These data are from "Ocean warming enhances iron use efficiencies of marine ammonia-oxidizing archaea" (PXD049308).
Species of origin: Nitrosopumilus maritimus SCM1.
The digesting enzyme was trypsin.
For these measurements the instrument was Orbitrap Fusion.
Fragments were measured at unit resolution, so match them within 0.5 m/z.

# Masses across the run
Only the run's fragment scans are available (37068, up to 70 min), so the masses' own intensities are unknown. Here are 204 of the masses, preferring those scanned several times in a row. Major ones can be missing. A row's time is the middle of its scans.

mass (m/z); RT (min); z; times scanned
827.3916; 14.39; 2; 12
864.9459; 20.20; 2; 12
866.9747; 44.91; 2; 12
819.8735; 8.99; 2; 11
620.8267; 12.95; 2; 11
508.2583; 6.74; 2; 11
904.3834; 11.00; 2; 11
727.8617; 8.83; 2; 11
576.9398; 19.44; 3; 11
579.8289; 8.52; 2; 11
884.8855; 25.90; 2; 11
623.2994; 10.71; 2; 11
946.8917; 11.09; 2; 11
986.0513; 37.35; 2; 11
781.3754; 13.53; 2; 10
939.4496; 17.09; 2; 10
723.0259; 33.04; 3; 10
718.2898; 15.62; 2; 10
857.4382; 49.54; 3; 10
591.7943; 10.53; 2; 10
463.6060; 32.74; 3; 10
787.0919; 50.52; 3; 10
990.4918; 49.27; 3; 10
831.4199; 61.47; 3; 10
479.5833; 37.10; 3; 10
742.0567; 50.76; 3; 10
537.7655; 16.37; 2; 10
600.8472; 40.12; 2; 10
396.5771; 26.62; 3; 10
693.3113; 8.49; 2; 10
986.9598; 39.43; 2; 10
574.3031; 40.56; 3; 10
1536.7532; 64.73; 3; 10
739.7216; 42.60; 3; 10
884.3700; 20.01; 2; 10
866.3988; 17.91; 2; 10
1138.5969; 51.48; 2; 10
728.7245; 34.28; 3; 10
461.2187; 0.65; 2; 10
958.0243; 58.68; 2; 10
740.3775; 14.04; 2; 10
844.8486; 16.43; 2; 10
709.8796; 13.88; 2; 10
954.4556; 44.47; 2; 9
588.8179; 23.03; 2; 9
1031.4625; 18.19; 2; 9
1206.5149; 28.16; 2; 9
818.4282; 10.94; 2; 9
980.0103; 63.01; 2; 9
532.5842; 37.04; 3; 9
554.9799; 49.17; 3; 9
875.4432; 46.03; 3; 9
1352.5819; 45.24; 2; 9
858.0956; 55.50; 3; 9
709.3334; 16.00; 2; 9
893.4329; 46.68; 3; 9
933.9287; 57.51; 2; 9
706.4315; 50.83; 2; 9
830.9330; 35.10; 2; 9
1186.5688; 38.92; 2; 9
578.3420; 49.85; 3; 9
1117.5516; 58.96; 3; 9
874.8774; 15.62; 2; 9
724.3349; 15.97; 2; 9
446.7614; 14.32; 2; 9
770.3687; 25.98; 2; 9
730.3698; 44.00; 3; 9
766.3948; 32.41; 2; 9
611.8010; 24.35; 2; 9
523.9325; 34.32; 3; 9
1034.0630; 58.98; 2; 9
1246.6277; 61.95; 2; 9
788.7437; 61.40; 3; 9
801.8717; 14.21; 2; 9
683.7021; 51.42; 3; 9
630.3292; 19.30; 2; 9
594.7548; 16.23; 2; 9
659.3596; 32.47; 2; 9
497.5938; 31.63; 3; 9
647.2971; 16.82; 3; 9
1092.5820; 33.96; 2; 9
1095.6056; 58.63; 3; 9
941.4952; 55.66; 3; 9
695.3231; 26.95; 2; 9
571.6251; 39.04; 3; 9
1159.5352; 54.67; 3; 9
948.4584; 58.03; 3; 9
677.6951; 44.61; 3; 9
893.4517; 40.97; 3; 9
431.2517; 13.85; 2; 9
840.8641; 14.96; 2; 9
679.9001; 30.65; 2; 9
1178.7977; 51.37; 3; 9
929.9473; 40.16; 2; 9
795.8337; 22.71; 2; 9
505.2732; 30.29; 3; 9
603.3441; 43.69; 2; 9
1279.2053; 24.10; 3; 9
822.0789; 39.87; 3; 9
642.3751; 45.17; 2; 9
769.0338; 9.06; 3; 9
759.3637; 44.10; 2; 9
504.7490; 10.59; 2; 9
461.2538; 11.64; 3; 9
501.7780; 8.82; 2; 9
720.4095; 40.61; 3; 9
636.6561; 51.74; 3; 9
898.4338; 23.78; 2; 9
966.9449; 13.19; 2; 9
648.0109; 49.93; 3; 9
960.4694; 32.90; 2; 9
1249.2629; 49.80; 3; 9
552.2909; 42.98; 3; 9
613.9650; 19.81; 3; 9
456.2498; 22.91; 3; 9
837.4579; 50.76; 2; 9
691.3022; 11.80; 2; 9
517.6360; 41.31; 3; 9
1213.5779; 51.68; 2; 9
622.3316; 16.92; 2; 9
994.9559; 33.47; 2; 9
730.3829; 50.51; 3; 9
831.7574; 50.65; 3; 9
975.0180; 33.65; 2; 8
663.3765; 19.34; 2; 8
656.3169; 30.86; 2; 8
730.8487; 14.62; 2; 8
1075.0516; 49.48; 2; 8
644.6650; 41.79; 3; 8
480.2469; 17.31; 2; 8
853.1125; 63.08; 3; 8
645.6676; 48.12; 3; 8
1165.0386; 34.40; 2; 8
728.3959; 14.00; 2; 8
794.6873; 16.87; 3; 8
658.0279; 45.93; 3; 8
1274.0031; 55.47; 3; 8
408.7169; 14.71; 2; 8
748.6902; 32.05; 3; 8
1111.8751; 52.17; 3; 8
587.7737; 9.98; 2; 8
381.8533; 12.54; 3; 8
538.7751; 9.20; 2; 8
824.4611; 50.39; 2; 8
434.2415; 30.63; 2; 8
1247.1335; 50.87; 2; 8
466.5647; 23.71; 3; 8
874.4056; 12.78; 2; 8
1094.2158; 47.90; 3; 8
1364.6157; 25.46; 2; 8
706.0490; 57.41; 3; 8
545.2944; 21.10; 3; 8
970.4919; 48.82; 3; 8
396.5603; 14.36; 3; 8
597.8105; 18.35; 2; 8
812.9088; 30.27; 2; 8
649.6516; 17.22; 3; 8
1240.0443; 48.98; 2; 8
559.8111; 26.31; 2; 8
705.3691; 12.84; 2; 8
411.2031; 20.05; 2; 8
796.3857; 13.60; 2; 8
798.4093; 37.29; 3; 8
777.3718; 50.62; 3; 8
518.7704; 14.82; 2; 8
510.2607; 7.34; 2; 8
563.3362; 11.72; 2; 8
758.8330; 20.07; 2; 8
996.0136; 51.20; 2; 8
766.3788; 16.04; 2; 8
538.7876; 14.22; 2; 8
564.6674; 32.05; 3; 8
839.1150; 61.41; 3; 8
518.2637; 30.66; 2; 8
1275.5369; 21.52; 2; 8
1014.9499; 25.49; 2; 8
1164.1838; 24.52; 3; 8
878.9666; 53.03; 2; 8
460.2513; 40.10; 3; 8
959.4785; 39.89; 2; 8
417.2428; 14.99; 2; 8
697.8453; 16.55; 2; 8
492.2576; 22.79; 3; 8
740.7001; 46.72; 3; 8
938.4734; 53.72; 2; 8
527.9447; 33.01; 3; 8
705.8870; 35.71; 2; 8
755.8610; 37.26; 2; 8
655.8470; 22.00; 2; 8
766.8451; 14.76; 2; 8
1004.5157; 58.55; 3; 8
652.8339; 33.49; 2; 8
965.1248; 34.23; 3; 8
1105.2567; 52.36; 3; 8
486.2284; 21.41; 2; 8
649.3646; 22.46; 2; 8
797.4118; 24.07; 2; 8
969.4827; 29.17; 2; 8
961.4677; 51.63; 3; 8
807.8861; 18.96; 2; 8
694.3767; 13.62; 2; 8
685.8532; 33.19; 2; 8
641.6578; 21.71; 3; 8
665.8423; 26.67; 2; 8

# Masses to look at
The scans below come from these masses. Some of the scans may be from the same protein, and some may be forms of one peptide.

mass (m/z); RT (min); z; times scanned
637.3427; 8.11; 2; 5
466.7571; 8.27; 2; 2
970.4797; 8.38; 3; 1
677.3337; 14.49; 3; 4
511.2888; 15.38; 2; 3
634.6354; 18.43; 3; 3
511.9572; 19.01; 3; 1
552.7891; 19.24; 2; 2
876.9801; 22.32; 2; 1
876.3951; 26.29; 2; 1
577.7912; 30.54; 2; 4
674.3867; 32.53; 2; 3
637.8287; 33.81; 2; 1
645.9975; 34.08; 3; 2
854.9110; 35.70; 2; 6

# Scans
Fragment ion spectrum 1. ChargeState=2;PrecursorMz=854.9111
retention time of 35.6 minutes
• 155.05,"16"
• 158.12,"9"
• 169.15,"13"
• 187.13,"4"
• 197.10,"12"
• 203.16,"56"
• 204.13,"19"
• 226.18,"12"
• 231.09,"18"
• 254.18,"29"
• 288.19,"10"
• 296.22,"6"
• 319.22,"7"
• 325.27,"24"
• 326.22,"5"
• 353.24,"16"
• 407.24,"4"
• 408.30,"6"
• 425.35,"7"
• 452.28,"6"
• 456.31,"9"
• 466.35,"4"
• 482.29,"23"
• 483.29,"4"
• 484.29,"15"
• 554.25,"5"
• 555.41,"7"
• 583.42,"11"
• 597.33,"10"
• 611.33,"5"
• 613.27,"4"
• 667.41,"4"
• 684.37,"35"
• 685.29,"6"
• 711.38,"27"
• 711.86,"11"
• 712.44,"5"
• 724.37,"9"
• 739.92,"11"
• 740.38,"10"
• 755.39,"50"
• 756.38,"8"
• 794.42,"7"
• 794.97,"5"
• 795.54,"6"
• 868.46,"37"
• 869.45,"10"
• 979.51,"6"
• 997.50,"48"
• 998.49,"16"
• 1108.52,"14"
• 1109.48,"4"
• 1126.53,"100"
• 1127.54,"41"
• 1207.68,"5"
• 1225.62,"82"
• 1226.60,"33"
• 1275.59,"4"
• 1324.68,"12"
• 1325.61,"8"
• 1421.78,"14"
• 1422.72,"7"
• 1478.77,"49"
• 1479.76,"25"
Peptide call: MVGPVVEELASDYDGK (confidence 99%)
Interpreted peaks: 1126.53: y10+; 1225.62: y11+; 203.16: a2+; 755.39: y7+; 1478.77: y14+; 997.50: y9+; 1127.54: y10+ M+1; 868.46: y8+; 684.37: y6+; 1226.60: y11+ M+1; 711.38: y13++; 1479.76: y14+ M+1; 482.29: y4+; 231.09: b2+; 998.49: y9+ M+1; 484.29: b5+; 1421.78: y13+; 1108.52: y10-H2O+; 1324.68: y12+; 739.92: y14++; 583.42: b6+; 869.45: y8+ M+1; 288.19: b3+; 597.33: y5+; 456.31: a5+; 756.38: y7+ M+1; 1325.61: y12+ M+1; 555.41: a6+; 319.22: y3+; 1422.72: y13+ M+1; 979.51: y9-H2O+; 685.29: y6+ M+1; 712.44: b7+; 1207.68: y11-H2O+; 483.29: y4+ M+1; 613.27: y11++; 187.13: y2-NH3+; 466.35: b5-H2O+; 667.41: y6-NH3+

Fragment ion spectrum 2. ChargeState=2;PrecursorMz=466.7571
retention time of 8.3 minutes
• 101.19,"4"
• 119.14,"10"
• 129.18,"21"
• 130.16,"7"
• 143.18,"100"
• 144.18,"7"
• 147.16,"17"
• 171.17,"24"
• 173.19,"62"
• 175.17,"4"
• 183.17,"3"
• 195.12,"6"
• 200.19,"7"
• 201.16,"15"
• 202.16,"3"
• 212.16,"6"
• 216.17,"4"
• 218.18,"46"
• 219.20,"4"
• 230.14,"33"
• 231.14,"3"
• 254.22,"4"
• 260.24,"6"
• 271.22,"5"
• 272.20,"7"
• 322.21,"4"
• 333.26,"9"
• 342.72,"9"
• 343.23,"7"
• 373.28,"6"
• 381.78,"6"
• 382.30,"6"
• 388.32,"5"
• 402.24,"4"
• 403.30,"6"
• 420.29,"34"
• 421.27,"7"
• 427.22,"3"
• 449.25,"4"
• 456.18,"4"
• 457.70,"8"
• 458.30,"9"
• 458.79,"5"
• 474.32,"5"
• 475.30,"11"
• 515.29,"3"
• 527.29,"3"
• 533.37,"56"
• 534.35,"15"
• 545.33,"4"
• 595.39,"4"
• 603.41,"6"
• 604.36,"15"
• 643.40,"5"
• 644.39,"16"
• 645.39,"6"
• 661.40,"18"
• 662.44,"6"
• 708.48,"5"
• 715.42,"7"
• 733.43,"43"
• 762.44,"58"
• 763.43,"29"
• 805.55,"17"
Peptide call: GITQISDAK (confidence 99%)
Interpreted peaks: 143.18: a2+; 762.44: y7+; 533.37: y5+; 218.18: y2+; 420.29: y4+; 763.43: y7+ M+1; 171.17: b2+; 129.18: y1-H2O+; 661.40: y6+; 147.16: y1+; 644.39: y6-NH3+; 201.16: y2-NH3+; 534.35: y5+ M+1; 333.26: y3+; 272.20: b3+; 715.42: b7+; 200.19: y2-H2O+; 421.27: y4+ M+1; 382.30: b4-H2O+; 645.39: y6-NH3+ M+1; 381.78: y7++; 662.44: y6+ M+1; 403.30: y4-NH3+; 643.40: y6-H2O+; 254.22: b3-H2O+; 402.24: y4-H2O+; 515.29: y5-H2O+

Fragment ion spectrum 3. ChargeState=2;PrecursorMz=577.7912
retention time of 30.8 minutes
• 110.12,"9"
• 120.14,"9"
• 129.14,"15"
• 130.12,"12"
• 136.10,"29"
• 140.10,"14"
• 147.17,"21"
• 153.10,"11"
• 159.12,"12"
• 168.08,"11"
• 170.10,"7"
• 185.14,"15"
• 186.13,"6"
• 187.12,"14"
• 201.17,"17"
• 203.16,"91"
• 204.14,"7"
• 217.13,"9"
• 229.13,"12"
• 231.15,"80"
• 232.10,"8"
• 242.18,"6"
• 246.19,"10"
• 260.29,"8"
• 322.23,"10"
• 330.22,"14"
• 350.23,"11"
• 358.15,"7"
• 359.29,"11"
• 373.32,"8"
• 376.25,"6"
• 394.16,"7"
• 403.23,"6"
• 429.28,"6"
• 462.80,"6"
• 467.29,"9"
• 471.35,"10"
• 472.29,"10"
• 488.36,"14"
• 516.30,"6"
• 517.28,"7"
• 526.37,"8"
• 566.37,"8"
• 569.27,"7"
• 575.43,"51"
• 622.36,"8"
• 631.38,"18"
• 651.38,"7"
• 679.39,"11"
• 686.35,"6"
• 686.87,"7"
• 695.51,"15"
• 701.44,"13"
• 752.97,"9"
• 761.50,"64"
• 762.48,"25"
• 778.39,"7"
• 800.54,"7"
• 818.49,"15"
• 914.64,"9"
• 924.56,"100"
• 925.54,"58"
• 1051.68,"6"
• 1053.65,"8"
Peptide call: TEYWSELVK (confidence 99%)
Interpreted peaks: 924.56: y7+; 203.16: a2+; 231.15: b2+; 761.50: y6+; 925.54: y7+ M+1; 575.43: y5+; 136.10: Imm-Y; 762.48: y6+ M+1; 147.17: y1+; 129.14: y1-H2O+; 488.36: y4+; 229.13: y2-NH3+; 159.12: Imm-W; 359.29: y3+; 246.19: y2+; 471.35: y4-NH3+; 1053.65: y8+; 394.16: b3+; 778.39: b6-H2O+; 462.80: y7++; 376.25: b3-H2O+

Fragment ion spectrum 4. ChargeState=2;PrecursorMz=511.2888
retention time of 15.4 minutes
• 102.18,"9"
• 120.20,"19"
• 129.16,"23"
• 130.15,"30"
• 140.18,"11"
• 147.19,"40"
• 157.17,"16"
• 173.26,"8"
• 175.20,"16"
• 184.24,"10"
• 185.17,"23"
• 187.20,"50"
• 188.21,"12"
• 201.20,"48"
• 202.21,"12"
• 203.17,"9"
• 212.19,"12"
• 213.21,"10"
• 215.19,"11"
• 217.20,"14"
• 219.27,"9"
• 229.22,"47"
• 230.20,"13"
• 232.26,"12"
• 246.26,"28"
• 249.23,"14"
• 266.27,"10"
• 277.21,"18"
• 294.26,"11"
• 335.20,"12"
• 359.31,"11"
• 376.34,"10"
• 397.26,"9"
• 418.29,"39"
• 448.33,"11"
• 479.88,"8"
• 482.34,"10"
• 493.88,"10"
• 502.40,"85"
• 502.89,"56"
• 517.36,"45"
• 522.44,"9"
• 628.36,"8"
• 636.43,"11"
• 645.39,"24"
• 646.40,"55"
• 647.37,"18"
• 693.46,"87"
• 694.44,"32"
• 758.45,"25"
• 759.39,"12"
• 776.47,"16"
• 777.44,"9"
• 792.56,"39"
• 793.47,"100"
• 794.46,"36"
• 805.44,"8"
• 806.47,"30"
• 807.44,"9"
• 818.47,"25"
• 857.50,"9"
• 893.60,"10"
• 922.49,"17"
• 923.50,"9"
Peptide call: QTVGNYLVK (confidence 99%)
Interpreted peaks: 693.46: y6+; 502.40: parent-H2O++; 147.19: y1+; 792.56: y7+; 694.44: y6+ M+1; 246.26: y2+; 758.45: b7-H2O+; 645.39: b6-H2O+; 129.16: y1-H2O+; 776.47: b7+; 212.19: b2-H2O+; 359.31: y3+; 636.43: y5+; 482.34: b5-H2O+; 893.60: y8+; 522.44: y4+; 777.44: b7+ M+1; 857.50: b8-H2O+

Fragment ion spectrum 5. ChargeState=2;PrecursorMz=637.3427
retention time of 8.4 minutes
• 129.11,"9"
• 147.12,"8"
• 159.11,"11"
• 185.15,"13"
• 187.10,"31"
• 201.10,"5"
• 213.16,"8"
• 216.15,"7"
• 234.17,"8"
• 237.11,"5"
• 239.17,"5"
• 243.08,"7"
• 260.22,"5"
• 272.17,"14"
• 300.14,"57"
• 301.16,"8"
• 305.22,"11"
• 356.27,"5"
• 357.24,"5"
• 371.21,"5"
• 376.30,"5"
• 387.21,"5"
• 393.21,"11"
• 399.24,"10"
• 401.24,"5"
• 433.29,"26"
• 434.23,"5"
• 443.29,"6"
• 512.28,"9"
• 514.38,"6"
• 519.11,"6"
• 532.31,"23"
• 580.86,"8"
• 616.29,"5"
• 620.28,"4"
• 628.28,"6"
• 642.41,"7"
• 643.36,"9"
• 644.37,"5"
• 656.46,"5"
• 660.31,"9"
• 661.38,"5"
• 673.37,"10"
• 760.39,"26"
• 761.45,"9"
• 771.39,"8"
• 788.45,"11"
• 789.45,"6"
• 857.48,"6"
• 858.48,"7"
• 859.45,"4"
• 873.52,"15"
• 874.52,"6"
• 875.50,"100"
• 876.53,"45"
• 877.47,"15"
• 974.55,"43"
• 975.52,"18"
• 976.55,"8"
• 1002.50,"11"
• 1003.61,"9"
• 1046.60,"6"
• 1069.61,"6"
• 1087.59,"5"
Peptide call: GEIVSQQVGAASK (confidence 99%)
Interpreted peaks: 875.50: y9+; 300.14: b3+; 876.53: y9+ M+1; 974.55: y10+; 187.10: b2+; 433.29: y5+; 532.31: y6+; 975.52: y10+ M+1; 272.17: a3+; 788.45: y8+; 305.22: y3+; 159.11: a2+; 399.24: b4+; 129.11: y1-H2O+; 643.36: y7-NH3+; 660.31: y7+; 771.39: y8-NH3+; 234.17: y2+; 147.12: y1+; 642.41: y7-H2O+; 858.48: y9-NH3+; 216.15: y2-H2O+; 857.48: y9-H2O+; 1069.61: y11-H2O+; 789.45: y8+ M+1; 514.38: y6-H2O+; 371.21: a4+; 1087.59: y11+; 434.23: y5+ M+1; 376.30: y4+; 644.37: y7-NH3+ M+1; 859.45: y9-NH3+ M+1

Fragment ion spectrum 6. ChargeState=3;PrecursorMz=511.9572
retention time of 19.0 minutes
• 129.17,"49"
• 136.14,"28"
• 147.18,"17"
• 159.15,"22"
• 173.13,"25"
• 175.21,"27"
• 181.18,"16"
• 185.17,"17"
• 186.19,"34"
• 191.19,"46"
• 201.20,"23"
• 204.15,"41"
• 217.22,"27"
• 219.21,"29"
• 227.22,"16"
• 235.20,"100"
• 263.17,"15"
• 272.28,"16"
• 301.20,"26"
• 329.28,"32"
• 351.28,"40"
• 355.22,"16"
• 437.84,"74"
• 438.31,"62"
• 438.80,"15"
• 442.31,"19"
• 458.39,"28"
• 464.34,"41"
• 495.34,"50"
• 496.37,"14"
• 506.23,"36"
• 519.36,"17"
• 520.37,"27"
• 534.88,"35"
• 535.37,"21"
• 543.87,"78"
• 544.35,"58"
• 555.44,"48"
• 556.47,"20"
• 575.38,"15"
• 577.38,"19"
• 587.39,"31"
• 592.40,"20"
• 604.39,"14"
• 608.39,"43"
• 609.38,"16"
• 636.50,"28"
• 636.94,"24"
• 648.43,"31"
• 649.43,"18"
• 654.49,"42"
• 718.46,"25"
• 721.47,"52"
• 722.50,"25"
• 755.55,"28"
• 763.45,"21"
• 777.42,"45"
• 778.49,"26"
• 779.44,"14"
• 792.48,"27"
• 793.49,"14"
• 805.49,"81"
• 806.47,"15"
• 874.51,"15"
Peptide call: DFGKPPHTVIIPGR (confidence 99%)
Interpreted peaks: 235.20: a2+; 543.87: y10++; 495.34: y9++; 555.44: y5+; 654.49: y6+; 506.23: parent-H2O+++; 329.28: y3+; 636.50: y12++ or y6-H2O+; 755.55: y7+; 175.21: y1+; 556.47: y5+ M+1; 442.31: y4+; 263.17: b2+

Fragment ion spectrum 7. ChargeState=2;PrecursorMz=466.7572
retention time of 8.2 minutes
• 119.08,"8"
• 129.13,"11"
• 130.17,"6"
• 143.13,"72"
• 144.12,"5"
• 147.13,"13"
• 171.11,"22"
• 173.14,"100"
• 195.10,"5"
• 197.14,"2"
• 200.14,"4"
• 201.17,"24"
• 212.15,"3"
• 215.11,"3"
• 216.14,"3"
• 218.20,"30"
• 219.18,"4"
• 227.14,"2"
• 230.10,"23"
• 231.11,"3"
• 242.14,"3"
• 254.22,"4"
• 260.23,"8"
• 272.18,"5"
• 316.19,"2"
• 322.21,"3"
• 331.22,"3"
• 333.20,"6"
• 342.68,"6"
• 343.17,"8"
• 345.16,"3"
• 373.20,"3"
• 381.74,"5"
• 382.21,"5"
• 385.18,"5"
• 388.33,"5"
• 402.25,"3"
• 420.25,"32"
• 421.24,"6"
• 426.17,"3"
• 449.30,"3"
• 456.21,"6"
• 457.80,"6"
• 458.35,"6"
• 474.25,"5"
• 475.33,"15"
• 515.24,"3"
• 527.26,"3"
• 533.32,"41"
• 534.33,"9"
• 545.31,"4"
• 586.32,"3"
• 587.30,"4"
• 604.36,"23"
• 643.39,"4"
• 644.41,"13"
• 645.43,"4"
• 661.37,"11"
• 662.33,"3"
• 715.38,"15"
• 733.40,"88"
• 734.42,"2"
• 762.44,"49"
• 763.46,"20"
The same precursor as scan 2 and at about the same time. Shared peaks include that scan's b7+, y1+, y2+, y3+, y4+, y5+, y6+ and y7+.
Peptide call: GITQISDAK (confidence 99%)
Interpreted peaks: 143.13: a2+; 762.44: y7+; 533.32: y5+; 420.25: y4+; 218.20: y2+; 201.17: y2-NH3+; 171.11: b2+; 763.46: y7+ M+1; 715.38: b7+; 644.41: y6-NH3+; 147.13: y1+; 129.13: y1-H2O+; 661.37: y6+; 534.33: y5+ M+1; 421.24: y4+ M+1; 333.20: y3+; 382.21: b4-H2O+; 272.18: b3+; 645.43: y6-NH3+ M+1; 254.22: b3-H2O+; 643.39: y6-H2O+; 200.14: y2-H2O+; 662.33: y6+ M+1; 402.25: y4-H2O+; 316.19: y3-NH3+

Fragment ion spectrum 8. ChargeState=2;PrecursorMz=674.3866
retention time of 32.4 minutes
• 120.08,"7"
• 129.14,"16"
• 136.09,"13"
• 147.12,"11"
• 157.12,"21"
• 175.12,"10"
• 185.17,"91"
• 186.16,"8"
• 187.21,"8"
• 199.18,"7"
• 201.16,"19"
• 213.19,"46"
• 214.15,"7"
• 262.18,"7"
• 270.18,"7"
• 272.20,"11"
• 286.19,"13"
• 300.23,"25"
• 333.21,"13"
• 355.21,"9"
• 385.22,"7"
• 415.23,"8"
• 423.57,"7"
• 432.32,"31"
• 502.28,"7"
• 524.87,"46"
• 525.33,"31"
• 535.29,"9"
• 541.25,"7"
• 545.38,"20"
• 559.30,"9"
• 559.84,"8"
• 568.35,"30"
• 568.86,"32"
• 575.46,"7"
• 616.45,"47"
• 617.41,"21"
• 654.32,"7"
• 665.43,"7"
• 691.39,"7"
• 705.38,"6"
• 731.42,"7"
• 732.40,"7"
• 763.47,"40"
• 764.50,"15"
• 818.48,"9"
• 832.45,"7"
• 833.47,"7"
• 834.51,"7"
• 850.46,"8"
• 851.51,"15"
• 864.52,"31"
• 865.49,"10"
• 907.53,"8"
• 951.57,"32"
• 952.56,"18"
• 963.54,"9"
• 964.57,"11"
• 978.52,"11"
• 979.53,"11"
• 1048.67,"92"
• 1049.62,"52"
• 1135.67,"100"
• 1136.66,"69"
Peptide call: VISPSTFAIVASR (confidence 99%)
Interpreted peaks: 1135.67: y11+; 1048.67: y10+; 185.17: a2+; 1136.66: y11+ M+1; 1049.62: y10+ M+1; 616.45: y6+; 213.19: b2+; 524.87: y10++; 763.47: y7+; 951.57: y9+; 432.32: y4+; 864.52: y8+; 568.35: y11++ or b6-NH3+; 300.23: b3+; 617.41: y6+ M+1; 157.12: y1-H2O+; 545.38: y5+; 952.56: y9+ M+1; 764.50: y7+ M+1; 333.21: y3+; 272.20: a3+; 175.12: y1+; 865.49: y8+ M+1; 559.30: y11-H2O++; 415.23: y4-NH3+; 732.40: b7+; 262.18: y2+; 665.43: parent-H2O++; 120.08: Imm-F

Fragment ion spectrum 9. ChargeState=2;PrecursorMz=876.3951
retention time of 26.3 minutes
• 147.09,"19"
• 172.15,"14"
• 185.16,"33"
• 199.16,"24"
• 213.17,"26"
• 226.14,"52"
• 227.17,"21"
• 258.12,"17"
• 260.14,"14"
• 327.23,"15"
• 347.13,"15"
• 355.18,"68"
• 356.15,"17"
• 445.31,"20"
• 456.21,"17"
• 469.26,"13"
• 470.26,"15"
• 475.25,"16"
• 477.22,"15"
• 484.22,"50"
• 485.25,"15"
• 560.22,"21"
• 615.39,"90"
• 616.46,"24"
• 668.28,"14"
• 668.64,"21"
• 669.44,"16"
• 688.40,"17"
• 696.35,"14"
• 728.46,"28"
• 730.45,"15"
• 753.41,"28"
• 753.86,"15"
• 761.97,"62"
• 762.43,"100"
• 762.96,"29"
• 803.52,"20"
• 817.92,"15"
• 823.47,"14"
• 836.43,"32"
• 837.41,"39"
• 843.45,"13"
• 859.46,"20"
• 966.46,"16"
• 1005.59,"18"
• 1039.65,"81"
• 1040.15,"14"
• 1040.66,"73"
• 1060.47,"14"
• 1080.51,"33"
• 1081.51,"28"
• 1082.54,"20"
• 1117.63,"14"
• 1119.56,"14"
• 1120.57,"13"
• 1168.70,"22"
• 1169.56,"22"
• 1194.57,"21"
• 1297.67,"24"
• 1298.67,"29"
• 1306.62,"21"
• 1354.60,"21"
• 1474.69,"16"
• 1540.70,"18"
Peptide call: VLGEC(cam)IDEPFDNSEK (confidence 90%)
Interpreted peaks: 185.16: a2+; 1080.51: y9+; 836.43: y7+; 1081.51: y9+ M+1; 213.17: b2+; 147.09: y1+; 258.12: y2-H2O+; 477.22: y4+

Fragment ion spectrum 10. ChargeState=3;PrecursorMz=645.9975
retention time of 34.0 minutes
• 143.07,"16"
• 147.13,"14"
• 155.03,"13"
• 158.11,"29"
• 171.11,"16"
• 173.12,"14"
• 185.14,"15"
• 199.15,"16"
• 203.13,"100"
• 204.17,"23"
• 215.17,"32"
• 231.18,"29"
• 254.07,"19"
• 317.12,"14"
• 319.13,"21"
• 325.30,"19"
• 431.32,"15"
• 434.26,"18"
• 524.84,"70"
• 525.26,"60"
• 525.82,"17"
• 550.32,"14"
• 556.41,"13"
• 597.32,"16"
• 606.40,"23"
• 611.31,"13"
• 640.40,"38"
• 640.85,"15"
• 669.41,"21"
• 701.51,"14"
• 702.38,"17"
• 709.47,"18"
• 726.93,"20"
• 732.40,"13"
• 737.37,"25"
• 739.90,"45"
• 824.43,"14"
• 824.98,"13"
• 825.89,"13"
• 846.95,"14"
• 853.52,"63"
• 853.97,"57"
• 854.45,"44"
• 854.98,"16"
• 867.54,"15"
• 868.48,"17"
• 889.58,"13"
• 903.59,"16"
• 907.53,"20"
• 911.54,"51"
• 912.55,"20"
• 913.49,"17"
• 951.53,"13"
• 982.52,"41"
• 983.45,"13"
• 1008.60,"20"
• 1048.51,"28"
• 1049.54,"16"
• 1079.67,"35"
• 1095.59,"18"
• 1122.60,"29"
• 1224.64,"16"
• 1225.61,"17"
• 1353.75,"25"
Relative to scan 1, the neutral mass is about 227.16 Da heavier. The peaks in common include scan 1's b2+. Moved by the same mass: that scan's y4+ to 709.47 (y6+ here), y5+ to 824.43 (y7+ here), y6+ to 911.54 (y8+ here), y7+ to 982.52 (y9+ here), y8+ to 1095.59 (y10+ here).
Peptide call: MVGPVVEELASDYDGKVK (confidence 99%)
Interpreted peaks: 203.13: a2+; 853.52: y16++; 911.54: y8+; 982.52: y9+; 640.40: parent-H2O+++; 231.18: b2+; 1353.75: y12+; 726.93: y13++; 912.55: y8+ M+1; 709.47: y6+; 1095.59: y10+; 1224.64: y11+; 431.32: y4+; 824.43: y7+; 147.13: y1+; 824.98: y15++; 983.45: y9+ M+1

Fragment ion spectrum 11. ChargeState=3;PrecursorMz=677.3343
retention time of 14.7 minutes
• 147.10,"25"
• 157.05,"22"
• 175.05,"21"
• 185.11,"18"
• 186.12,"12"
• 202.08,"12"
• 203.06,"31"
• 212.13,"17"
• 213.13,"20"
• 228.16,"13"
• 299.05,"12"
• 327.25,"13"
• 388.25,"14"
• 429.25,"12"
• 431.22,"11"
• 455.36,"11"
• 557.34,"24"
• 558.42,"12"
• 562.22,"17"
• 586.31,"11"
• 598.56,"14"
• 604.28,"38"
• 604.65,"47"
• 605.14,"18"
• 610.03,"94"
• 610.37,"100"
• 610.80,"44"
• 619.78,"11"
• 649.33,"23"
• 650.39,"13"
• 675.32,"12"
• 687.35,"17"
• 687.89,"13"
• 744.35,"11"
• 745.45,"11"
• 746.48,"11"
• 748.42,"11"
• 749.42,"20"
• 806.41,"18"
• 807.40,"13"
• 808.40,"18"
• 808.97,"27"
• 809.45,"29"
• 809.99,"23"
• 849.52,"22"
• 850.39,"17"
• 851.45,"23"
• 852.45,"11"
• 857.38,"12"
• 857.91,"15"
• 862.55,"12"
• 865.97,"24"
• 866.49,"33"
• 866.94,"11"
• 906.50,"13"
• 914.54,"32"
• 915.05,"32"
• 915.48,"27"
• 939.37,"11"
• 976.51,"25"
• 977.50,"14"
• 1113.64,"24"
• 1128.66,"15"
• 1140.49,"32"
Peptide call: SDPNSGVFIHNTDEEIKK (confidence 99%)
Interpreted peaks: 610.37: y16+++; 914.54: y16++; 203.06: b2+; 808.97: y14++; 147.10: y1+; 976.51: y8+; 1113.64: y9+; 865.97: y15++; 557.34: y9++; 175.05: a2+; 185.11: b2-H2O+; 687.35: y11++; 388.25: y3+; 977.50: y8+ M+1; 862.55: y7+; 748.42: b14-H2O++; 744.35: y6-NH3+

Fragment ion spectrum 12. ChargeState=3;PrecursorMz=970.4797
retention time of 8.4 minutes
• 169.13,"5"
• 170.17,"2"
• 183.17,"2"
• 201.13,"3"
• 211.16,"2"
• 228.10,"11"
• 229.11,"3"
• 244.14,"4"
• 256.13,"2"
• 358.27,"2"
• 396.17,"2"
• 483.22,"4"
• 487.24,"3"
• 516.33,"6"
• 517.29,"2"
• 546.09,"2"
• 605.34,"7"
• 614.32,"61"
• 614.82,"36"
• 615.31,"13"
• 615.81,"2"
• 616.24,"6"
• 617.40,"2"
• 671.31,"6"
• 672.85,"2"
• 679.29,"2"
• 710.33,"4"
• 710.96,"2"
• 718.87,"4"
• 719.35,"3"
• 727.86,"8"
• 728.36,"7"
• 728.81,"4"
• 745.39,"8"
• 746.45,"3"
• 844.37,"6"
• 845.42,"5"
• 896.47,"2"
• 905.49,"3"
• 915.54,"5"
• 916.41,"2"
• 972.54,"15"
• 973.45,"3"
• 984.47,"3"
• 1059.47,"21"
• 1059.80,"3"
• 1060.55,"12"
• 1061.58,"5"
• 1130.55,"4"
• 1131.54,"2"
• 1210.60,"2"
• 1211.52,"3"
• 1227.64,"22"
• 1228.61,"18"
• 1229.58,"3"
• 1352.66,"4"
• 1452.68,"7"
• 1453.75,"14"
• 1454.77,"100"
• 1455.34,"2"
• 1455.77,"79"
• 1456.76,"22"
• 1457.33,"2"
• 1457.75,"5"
Peptide call: no reliable match

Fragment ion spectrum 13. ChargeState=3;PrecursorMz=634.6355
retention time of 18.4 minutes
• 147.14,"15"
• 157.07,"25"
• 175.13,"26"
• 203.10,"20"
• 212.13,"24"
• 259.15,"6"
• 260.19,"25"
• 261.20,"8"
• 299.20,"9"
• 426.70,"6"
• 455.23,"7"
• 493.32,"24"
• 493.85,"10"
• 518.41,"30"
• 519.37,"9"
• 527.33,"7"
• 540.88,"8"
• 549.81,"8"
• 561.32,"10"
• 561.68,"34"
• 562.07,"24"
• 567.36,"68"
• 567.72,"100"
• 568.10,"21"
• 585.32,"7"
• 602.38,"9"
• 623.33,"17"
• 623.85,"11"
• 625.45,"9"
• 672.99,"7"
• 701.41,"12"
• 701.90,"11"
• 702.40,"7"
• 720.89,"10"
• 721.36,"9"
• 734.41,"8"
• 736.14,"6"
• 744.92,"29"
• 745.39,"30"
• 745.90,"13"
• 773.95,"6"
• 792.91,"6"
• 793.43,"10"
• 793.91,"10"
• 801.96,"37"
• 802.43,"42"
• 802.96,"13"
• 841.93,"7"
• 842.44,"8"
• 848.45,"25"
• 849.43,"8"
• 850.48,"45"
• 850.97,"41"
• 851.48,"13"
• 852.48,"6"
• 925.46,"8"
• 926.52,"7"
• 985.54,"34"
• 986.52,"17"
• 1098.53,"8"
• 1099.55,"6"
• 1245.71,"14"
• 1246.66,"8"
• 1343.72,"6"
Against scan 11, the neutral mass is about 128.10 Da lighter. The peaks in common include scan 11's b2+ and y1+. Moved by the same mass, divided by the ion's charge: scan 11's y3+ to 260.19 (y2+ here), y7+ to 734.41 (y6+ here), y8+ to 848.45 (y7+ here), y9+ to 985.54 (y8+ here), y9++ to 493.32 (y8++ here).
Peptide call: SDPNSGVFIHNTDEEIK (confidence 99%)
Interpreted peaks: 567.72: y15+++; 850.48: y15++; 801.96: y14++; 985.54: y8+; 518.41: y4+; 744.92: y13++; 175.13: a2+; 848.45: y7+; 260.19: y2+; 493.32: y8++; 203.10: b2+; 986.52: y8+ M+1; 623.33: y10++; 147.14: y1+; 1245.71: y10+; 701.41: y12++; 519.37: y4+ M+1; 549.81: y9++; 1246.66: y10+ M+1; 734.41: y6+; 1098.53: y9+; 540.88: y9-H2O++; 849.43: y7+ M+1; 672.99: y11++; 792.91: y14-H2O++; 736.14: y13-H2O++; 1099.55: y9+ M+1

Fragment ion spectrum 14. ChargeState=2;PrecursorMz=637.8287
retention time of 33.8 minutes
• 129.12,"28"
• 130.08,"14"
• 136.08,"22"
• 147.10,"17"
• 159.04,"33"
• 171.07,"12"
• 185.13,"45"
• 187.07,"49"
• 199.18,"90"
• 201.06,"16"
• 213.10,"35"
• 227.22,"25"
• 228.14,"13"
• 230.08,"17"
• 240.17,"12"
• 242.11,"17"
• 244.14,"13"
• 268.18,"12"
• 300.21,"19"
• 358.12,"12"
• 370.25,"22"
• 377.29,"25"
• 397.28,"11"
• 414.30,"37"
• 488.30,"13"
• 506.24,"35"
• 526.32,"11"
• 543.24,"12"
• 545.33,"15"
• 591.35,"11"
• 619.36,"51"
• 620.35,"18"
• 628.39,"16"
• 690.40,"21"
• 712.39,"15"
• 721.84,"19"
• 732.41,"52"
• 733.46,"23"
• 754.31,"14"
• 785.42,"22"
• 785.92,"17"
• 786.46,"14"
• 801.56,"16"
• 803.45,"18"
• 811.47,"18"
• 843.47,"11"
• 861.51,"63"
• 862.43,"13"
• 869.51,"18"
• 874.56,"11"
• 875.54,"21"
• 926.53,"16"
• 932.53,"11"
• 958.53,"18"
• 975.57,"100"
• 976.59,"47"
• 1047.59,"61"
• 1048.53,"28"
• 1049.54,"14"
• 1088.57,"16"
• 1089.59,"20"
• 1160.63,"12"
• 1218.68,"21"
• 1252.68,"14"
Peptide call: DALNELLETEK (confidence 99%)
Interpreted peaks: 975.57: y8+; 861.51: y7+; 732.41: y6+; 619.36: y5+; 187.07: b2+; 976.59: y8+ M+1; 414.30: b4+; 506.24: y4+; 159.04: a2+; 129.12: y1-H2O+; 377.29: y3+; 733.46: y6+ M+1; 300.21: b3+; 620.35: y5+ M+1; 958.53: y8-NH3+; 147.10: y1+; 1088.57: y9+; 862.43: y7+ M+1; 488.30: y4-H2O+ or y8++; 543.24: b5+; 526.32: b5-NH3+; 397.28: b4-NH3+; 843.47: y7-H2O+

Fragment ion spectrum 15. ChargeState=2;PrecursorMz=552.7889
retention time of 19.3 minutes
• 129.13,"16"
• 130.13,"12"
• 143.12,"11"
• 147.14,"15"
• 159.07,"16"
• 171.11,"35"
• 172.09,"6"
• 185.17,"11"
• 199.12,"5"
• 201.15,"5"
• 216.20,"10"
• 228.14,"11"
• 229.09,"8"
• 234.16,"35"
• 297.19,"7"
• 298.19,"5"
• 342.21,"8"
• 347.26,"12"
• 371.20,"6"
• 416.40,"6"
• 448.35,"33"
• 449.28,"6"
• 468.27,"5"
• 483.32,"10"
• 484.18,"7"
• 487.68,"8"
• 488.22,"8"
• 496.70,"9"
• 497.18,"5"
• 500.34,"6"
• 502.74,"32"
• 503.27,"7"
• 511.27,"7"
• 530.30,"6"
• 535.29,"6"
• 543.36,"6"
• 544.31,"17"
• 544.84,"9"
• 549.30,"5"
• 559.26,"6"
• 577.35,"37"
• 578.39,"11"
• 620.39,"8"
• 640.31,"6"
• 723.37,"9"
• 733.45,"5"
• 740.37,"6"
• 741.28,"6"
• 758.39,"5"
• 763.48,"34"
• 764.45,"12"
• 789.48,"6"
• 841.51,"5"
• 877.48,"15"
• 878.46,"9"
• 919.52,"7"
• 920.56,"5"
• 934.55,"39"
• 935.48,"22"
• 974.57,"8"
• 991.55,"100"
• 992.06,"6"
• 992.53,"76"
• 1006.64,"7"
Peptide call: LGGNWETISK (confidence 99%)
Interpreted peaks: 991.55: y9+; 934.55: y8+; 577.35: y5+; 171.11: b2+; 234.16: y2+; 763.48: y6+; 448.35: y4+; 935.48: y8+ M+1; 159.07: Imm-W; 129.13: y1-H2O+; 147.14: y1+; 877.48: y7+; 347.26: y3+; 764.45: y6+ M+1; 143.12: a2+; 578.39: y5+ M+1; 228.14: b3+; 216.20: y2-H2O+; 878.46: y7+ M+1; 342.21: b4+; 974.57: y9-NH3+; 511.27: b5-NH3+; 559.26: y5-H2O+; 500.34: a5+; 740.37: b7-H2O+; 449.28: y4+ M+1; 640.31: b6-NH3+; 758.39: b7+

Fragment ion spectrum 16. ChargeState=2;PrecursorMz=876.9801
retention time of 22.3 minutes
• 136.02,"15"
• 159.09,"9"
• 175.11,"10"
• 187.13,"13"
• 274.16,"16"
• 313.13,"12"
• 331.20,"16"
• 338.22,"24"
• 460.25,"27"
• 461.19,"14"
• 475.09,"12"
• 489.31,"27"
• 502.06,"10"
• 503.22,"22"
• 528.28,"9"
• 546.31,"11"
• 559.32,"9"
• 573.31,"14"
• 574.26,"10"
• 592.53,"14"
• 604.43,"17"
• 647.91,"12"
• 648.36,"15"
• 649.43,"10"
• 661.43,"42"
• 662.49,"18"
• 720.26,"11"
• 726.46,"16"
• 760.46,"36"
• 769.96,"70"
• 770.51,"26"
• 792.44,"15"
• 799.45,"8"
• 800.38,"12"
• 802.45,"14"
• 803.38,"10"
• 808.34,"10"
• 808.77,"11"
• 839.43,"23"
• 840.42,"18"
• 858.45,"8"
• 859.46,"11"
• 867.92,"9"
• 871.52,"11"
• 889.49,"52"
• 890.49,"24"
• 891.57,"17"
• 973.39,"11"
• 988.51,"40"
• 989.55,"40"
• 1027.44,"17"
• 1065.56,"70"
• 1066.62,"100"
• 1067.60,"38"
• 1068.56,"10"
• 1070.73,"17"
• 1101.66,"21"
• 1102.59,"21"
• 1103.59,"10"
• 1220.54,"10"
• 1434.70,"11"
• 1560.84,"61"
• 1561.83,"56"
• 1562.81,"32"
Peptide call: VDLIERPPTEEVVTR (confidence 75%); else SGFYPLLESGKIERR picked at isotope +1 (confidence 10%)
Interpreted peaks for the first candidate: 769.96: y13++; 1560.84: b14-H2O+; 1561.83: b14-H2O+ M+1; 1027.44: y9+; 726.46: b6+; 592.53: y10++; 187.13: a2+; 175.11: y1+; 867.92: parent-H2O++

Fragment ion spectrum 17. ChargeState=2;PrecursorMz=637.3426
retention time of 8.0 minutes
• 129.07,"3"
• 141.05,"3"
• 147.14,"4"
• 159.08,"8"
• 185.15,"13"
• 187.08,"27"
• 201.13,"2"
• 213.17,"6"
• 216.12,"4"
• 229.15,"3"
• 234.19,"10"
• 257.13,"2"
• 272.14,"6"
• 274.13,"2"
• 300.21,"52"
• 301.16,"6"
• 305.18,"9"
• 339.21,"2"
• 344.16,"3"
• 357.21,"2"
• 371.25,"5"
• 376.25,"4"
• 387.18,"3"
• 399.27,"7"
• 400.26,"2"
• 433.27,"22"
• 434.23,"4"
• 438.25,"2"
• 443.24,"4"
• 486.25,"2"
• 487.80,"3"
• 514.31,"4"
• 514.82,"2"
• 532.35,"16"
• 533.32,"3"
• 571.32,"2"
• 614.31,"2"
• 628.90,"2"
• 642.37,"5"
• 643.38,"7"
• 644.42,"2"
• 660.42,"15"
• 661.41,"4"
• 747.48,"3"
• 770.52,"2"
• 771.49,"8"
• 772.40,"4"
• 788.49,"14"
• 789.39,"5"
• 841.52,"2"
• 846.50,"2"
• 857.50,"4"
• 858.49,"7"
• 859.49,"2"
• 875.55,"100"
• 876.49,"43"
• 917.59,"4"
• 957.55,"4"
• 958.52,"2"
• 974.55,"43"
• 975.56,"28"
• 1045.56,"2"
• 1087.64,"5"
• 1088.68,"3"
The same precursor as scan 5 and at about the same time. The peaks in common include scan 5's y4+, y5+, y6+, y7+, y8+, y9+, y10+ and y11+.
Peptide call: GEIVSQQVGAASK (confidence 99%)
Interpreted peaks: 875.55: y9+; 300.21: b3+; 974.55: y10+; 876.49: y9+ M+1; 975.56: y10+ M+1; 187.08: b2+; 433.27: y5+; 532.35: y6+; 660.42: y7+; 788.49: y8+; 234.19: y2+; 305.18: y3+; 771.49: y8-NH3+; 159.08: a2+; 399.27: b4+; 643.38: y7-NH3+; 858.49: y9-NH3+; 272.14: a3+; 789.39: y8+ M+1; 1087.64: y11+; 371.25: a4+; 642.37: y7-H2O+; 661.41: y7+ M+1; 857.50: y9-H2O+; 216.12: y2-H2O+; 147.14: y1+; 772.40: y8-NH3+ M+1; 376.25: y4+; 514.31: y6-H2O+; 434.23: y5+ M+1; 957.55: y10-NH3+; 487.80: y10++; 1088.68: y11+ M+1; 533.32: y6+ M+1; 129.07: y1-H2O+; 486.25: b5+; 438.25: y9++; 614.31: b6+; 644.42: y7-NH3+ M+1; 841.52: b8+; 958.52: y10-NH3+ M+1; 400.26: b4+ M+1; 770.52: y8-H2O+; 859.49: y9-NH3+ M+1

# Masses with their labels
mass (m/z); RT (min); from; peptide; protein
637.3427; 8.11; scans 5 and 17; GEIVSQQVGAASK; Thioredoxin (A9A2X8)
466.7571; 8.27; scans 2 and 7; GITQISDAK; Thioredoxin (A9A2X8)
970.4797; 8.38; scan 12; unlabelled; -
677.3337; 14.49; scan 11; SDPNSGVFIHNTDEEIKK; Tyrosine--tRNA ligase (A9A2X0)
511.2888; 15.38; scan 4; QTVGNYLVK; Tyrosine--tRNA ligase (A9A2X0)
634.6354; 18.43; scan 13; SDPNSGVFIHNTDEEIK; Tyrosine--tRNA ligase (A9A2X0)
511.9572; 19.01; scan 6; DFGKPPHTVIIPGR; Diphthine synthase (A9A1L4)
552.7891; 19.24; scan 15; LGGNWETISK; Tyrosine--tRNA ligase (A9A2X0)
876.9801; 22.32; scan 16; VDLIERPPTEEVVTR (uncertain); Tyrosine--tRNA ligase (A9A2X0), if the peptide is right
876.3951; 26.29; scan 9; VLGEC(cam)IDEPFDNSEK; Diphthine synthase (A9A1L4)
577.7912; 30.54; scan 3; TEYWSELVK; Tyrosine--tRNA ligase (A9A2X0)
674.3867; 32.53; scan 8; VISPSTFAIVASR; Diphthine synthase (A9A1L4)
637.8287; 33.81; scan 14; DALNELLETEK; Diphthine synthase (A9A1L4)
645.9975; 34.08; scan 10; MVGPVVEELASDYDGKVK; Thioredoxin (A9A2X8)
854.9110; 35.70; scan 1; MVGPVVEELASDYDGK; Thioredoxin (A9A2X8)

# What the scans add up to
- Scans 1, 2, 5, 7, 10 and 17: 4 peptides of Thioredoxin (Nmar_0210, A9A2X8). These scans cover residues 2-10, 37-54 and 84-96 of its 108 residues.
- Scans 3, 4, 11, 13 and 15: 5 peptides of Tyrosine--tRNA ligase (Nmar_1751, A9A2X0). These scans cover residues 83-92, 121-129, 232-249 and 317-325 of its 348 residues. Scan 16 may belong here too.
- Scans 6, 8, 9 and 14: 4 peptides of Diphthine synthase (Nmar_1297, A9A1L4). These scans cover residues 176-186, 192-204, 224-237 and 248-262 of its 345 residues.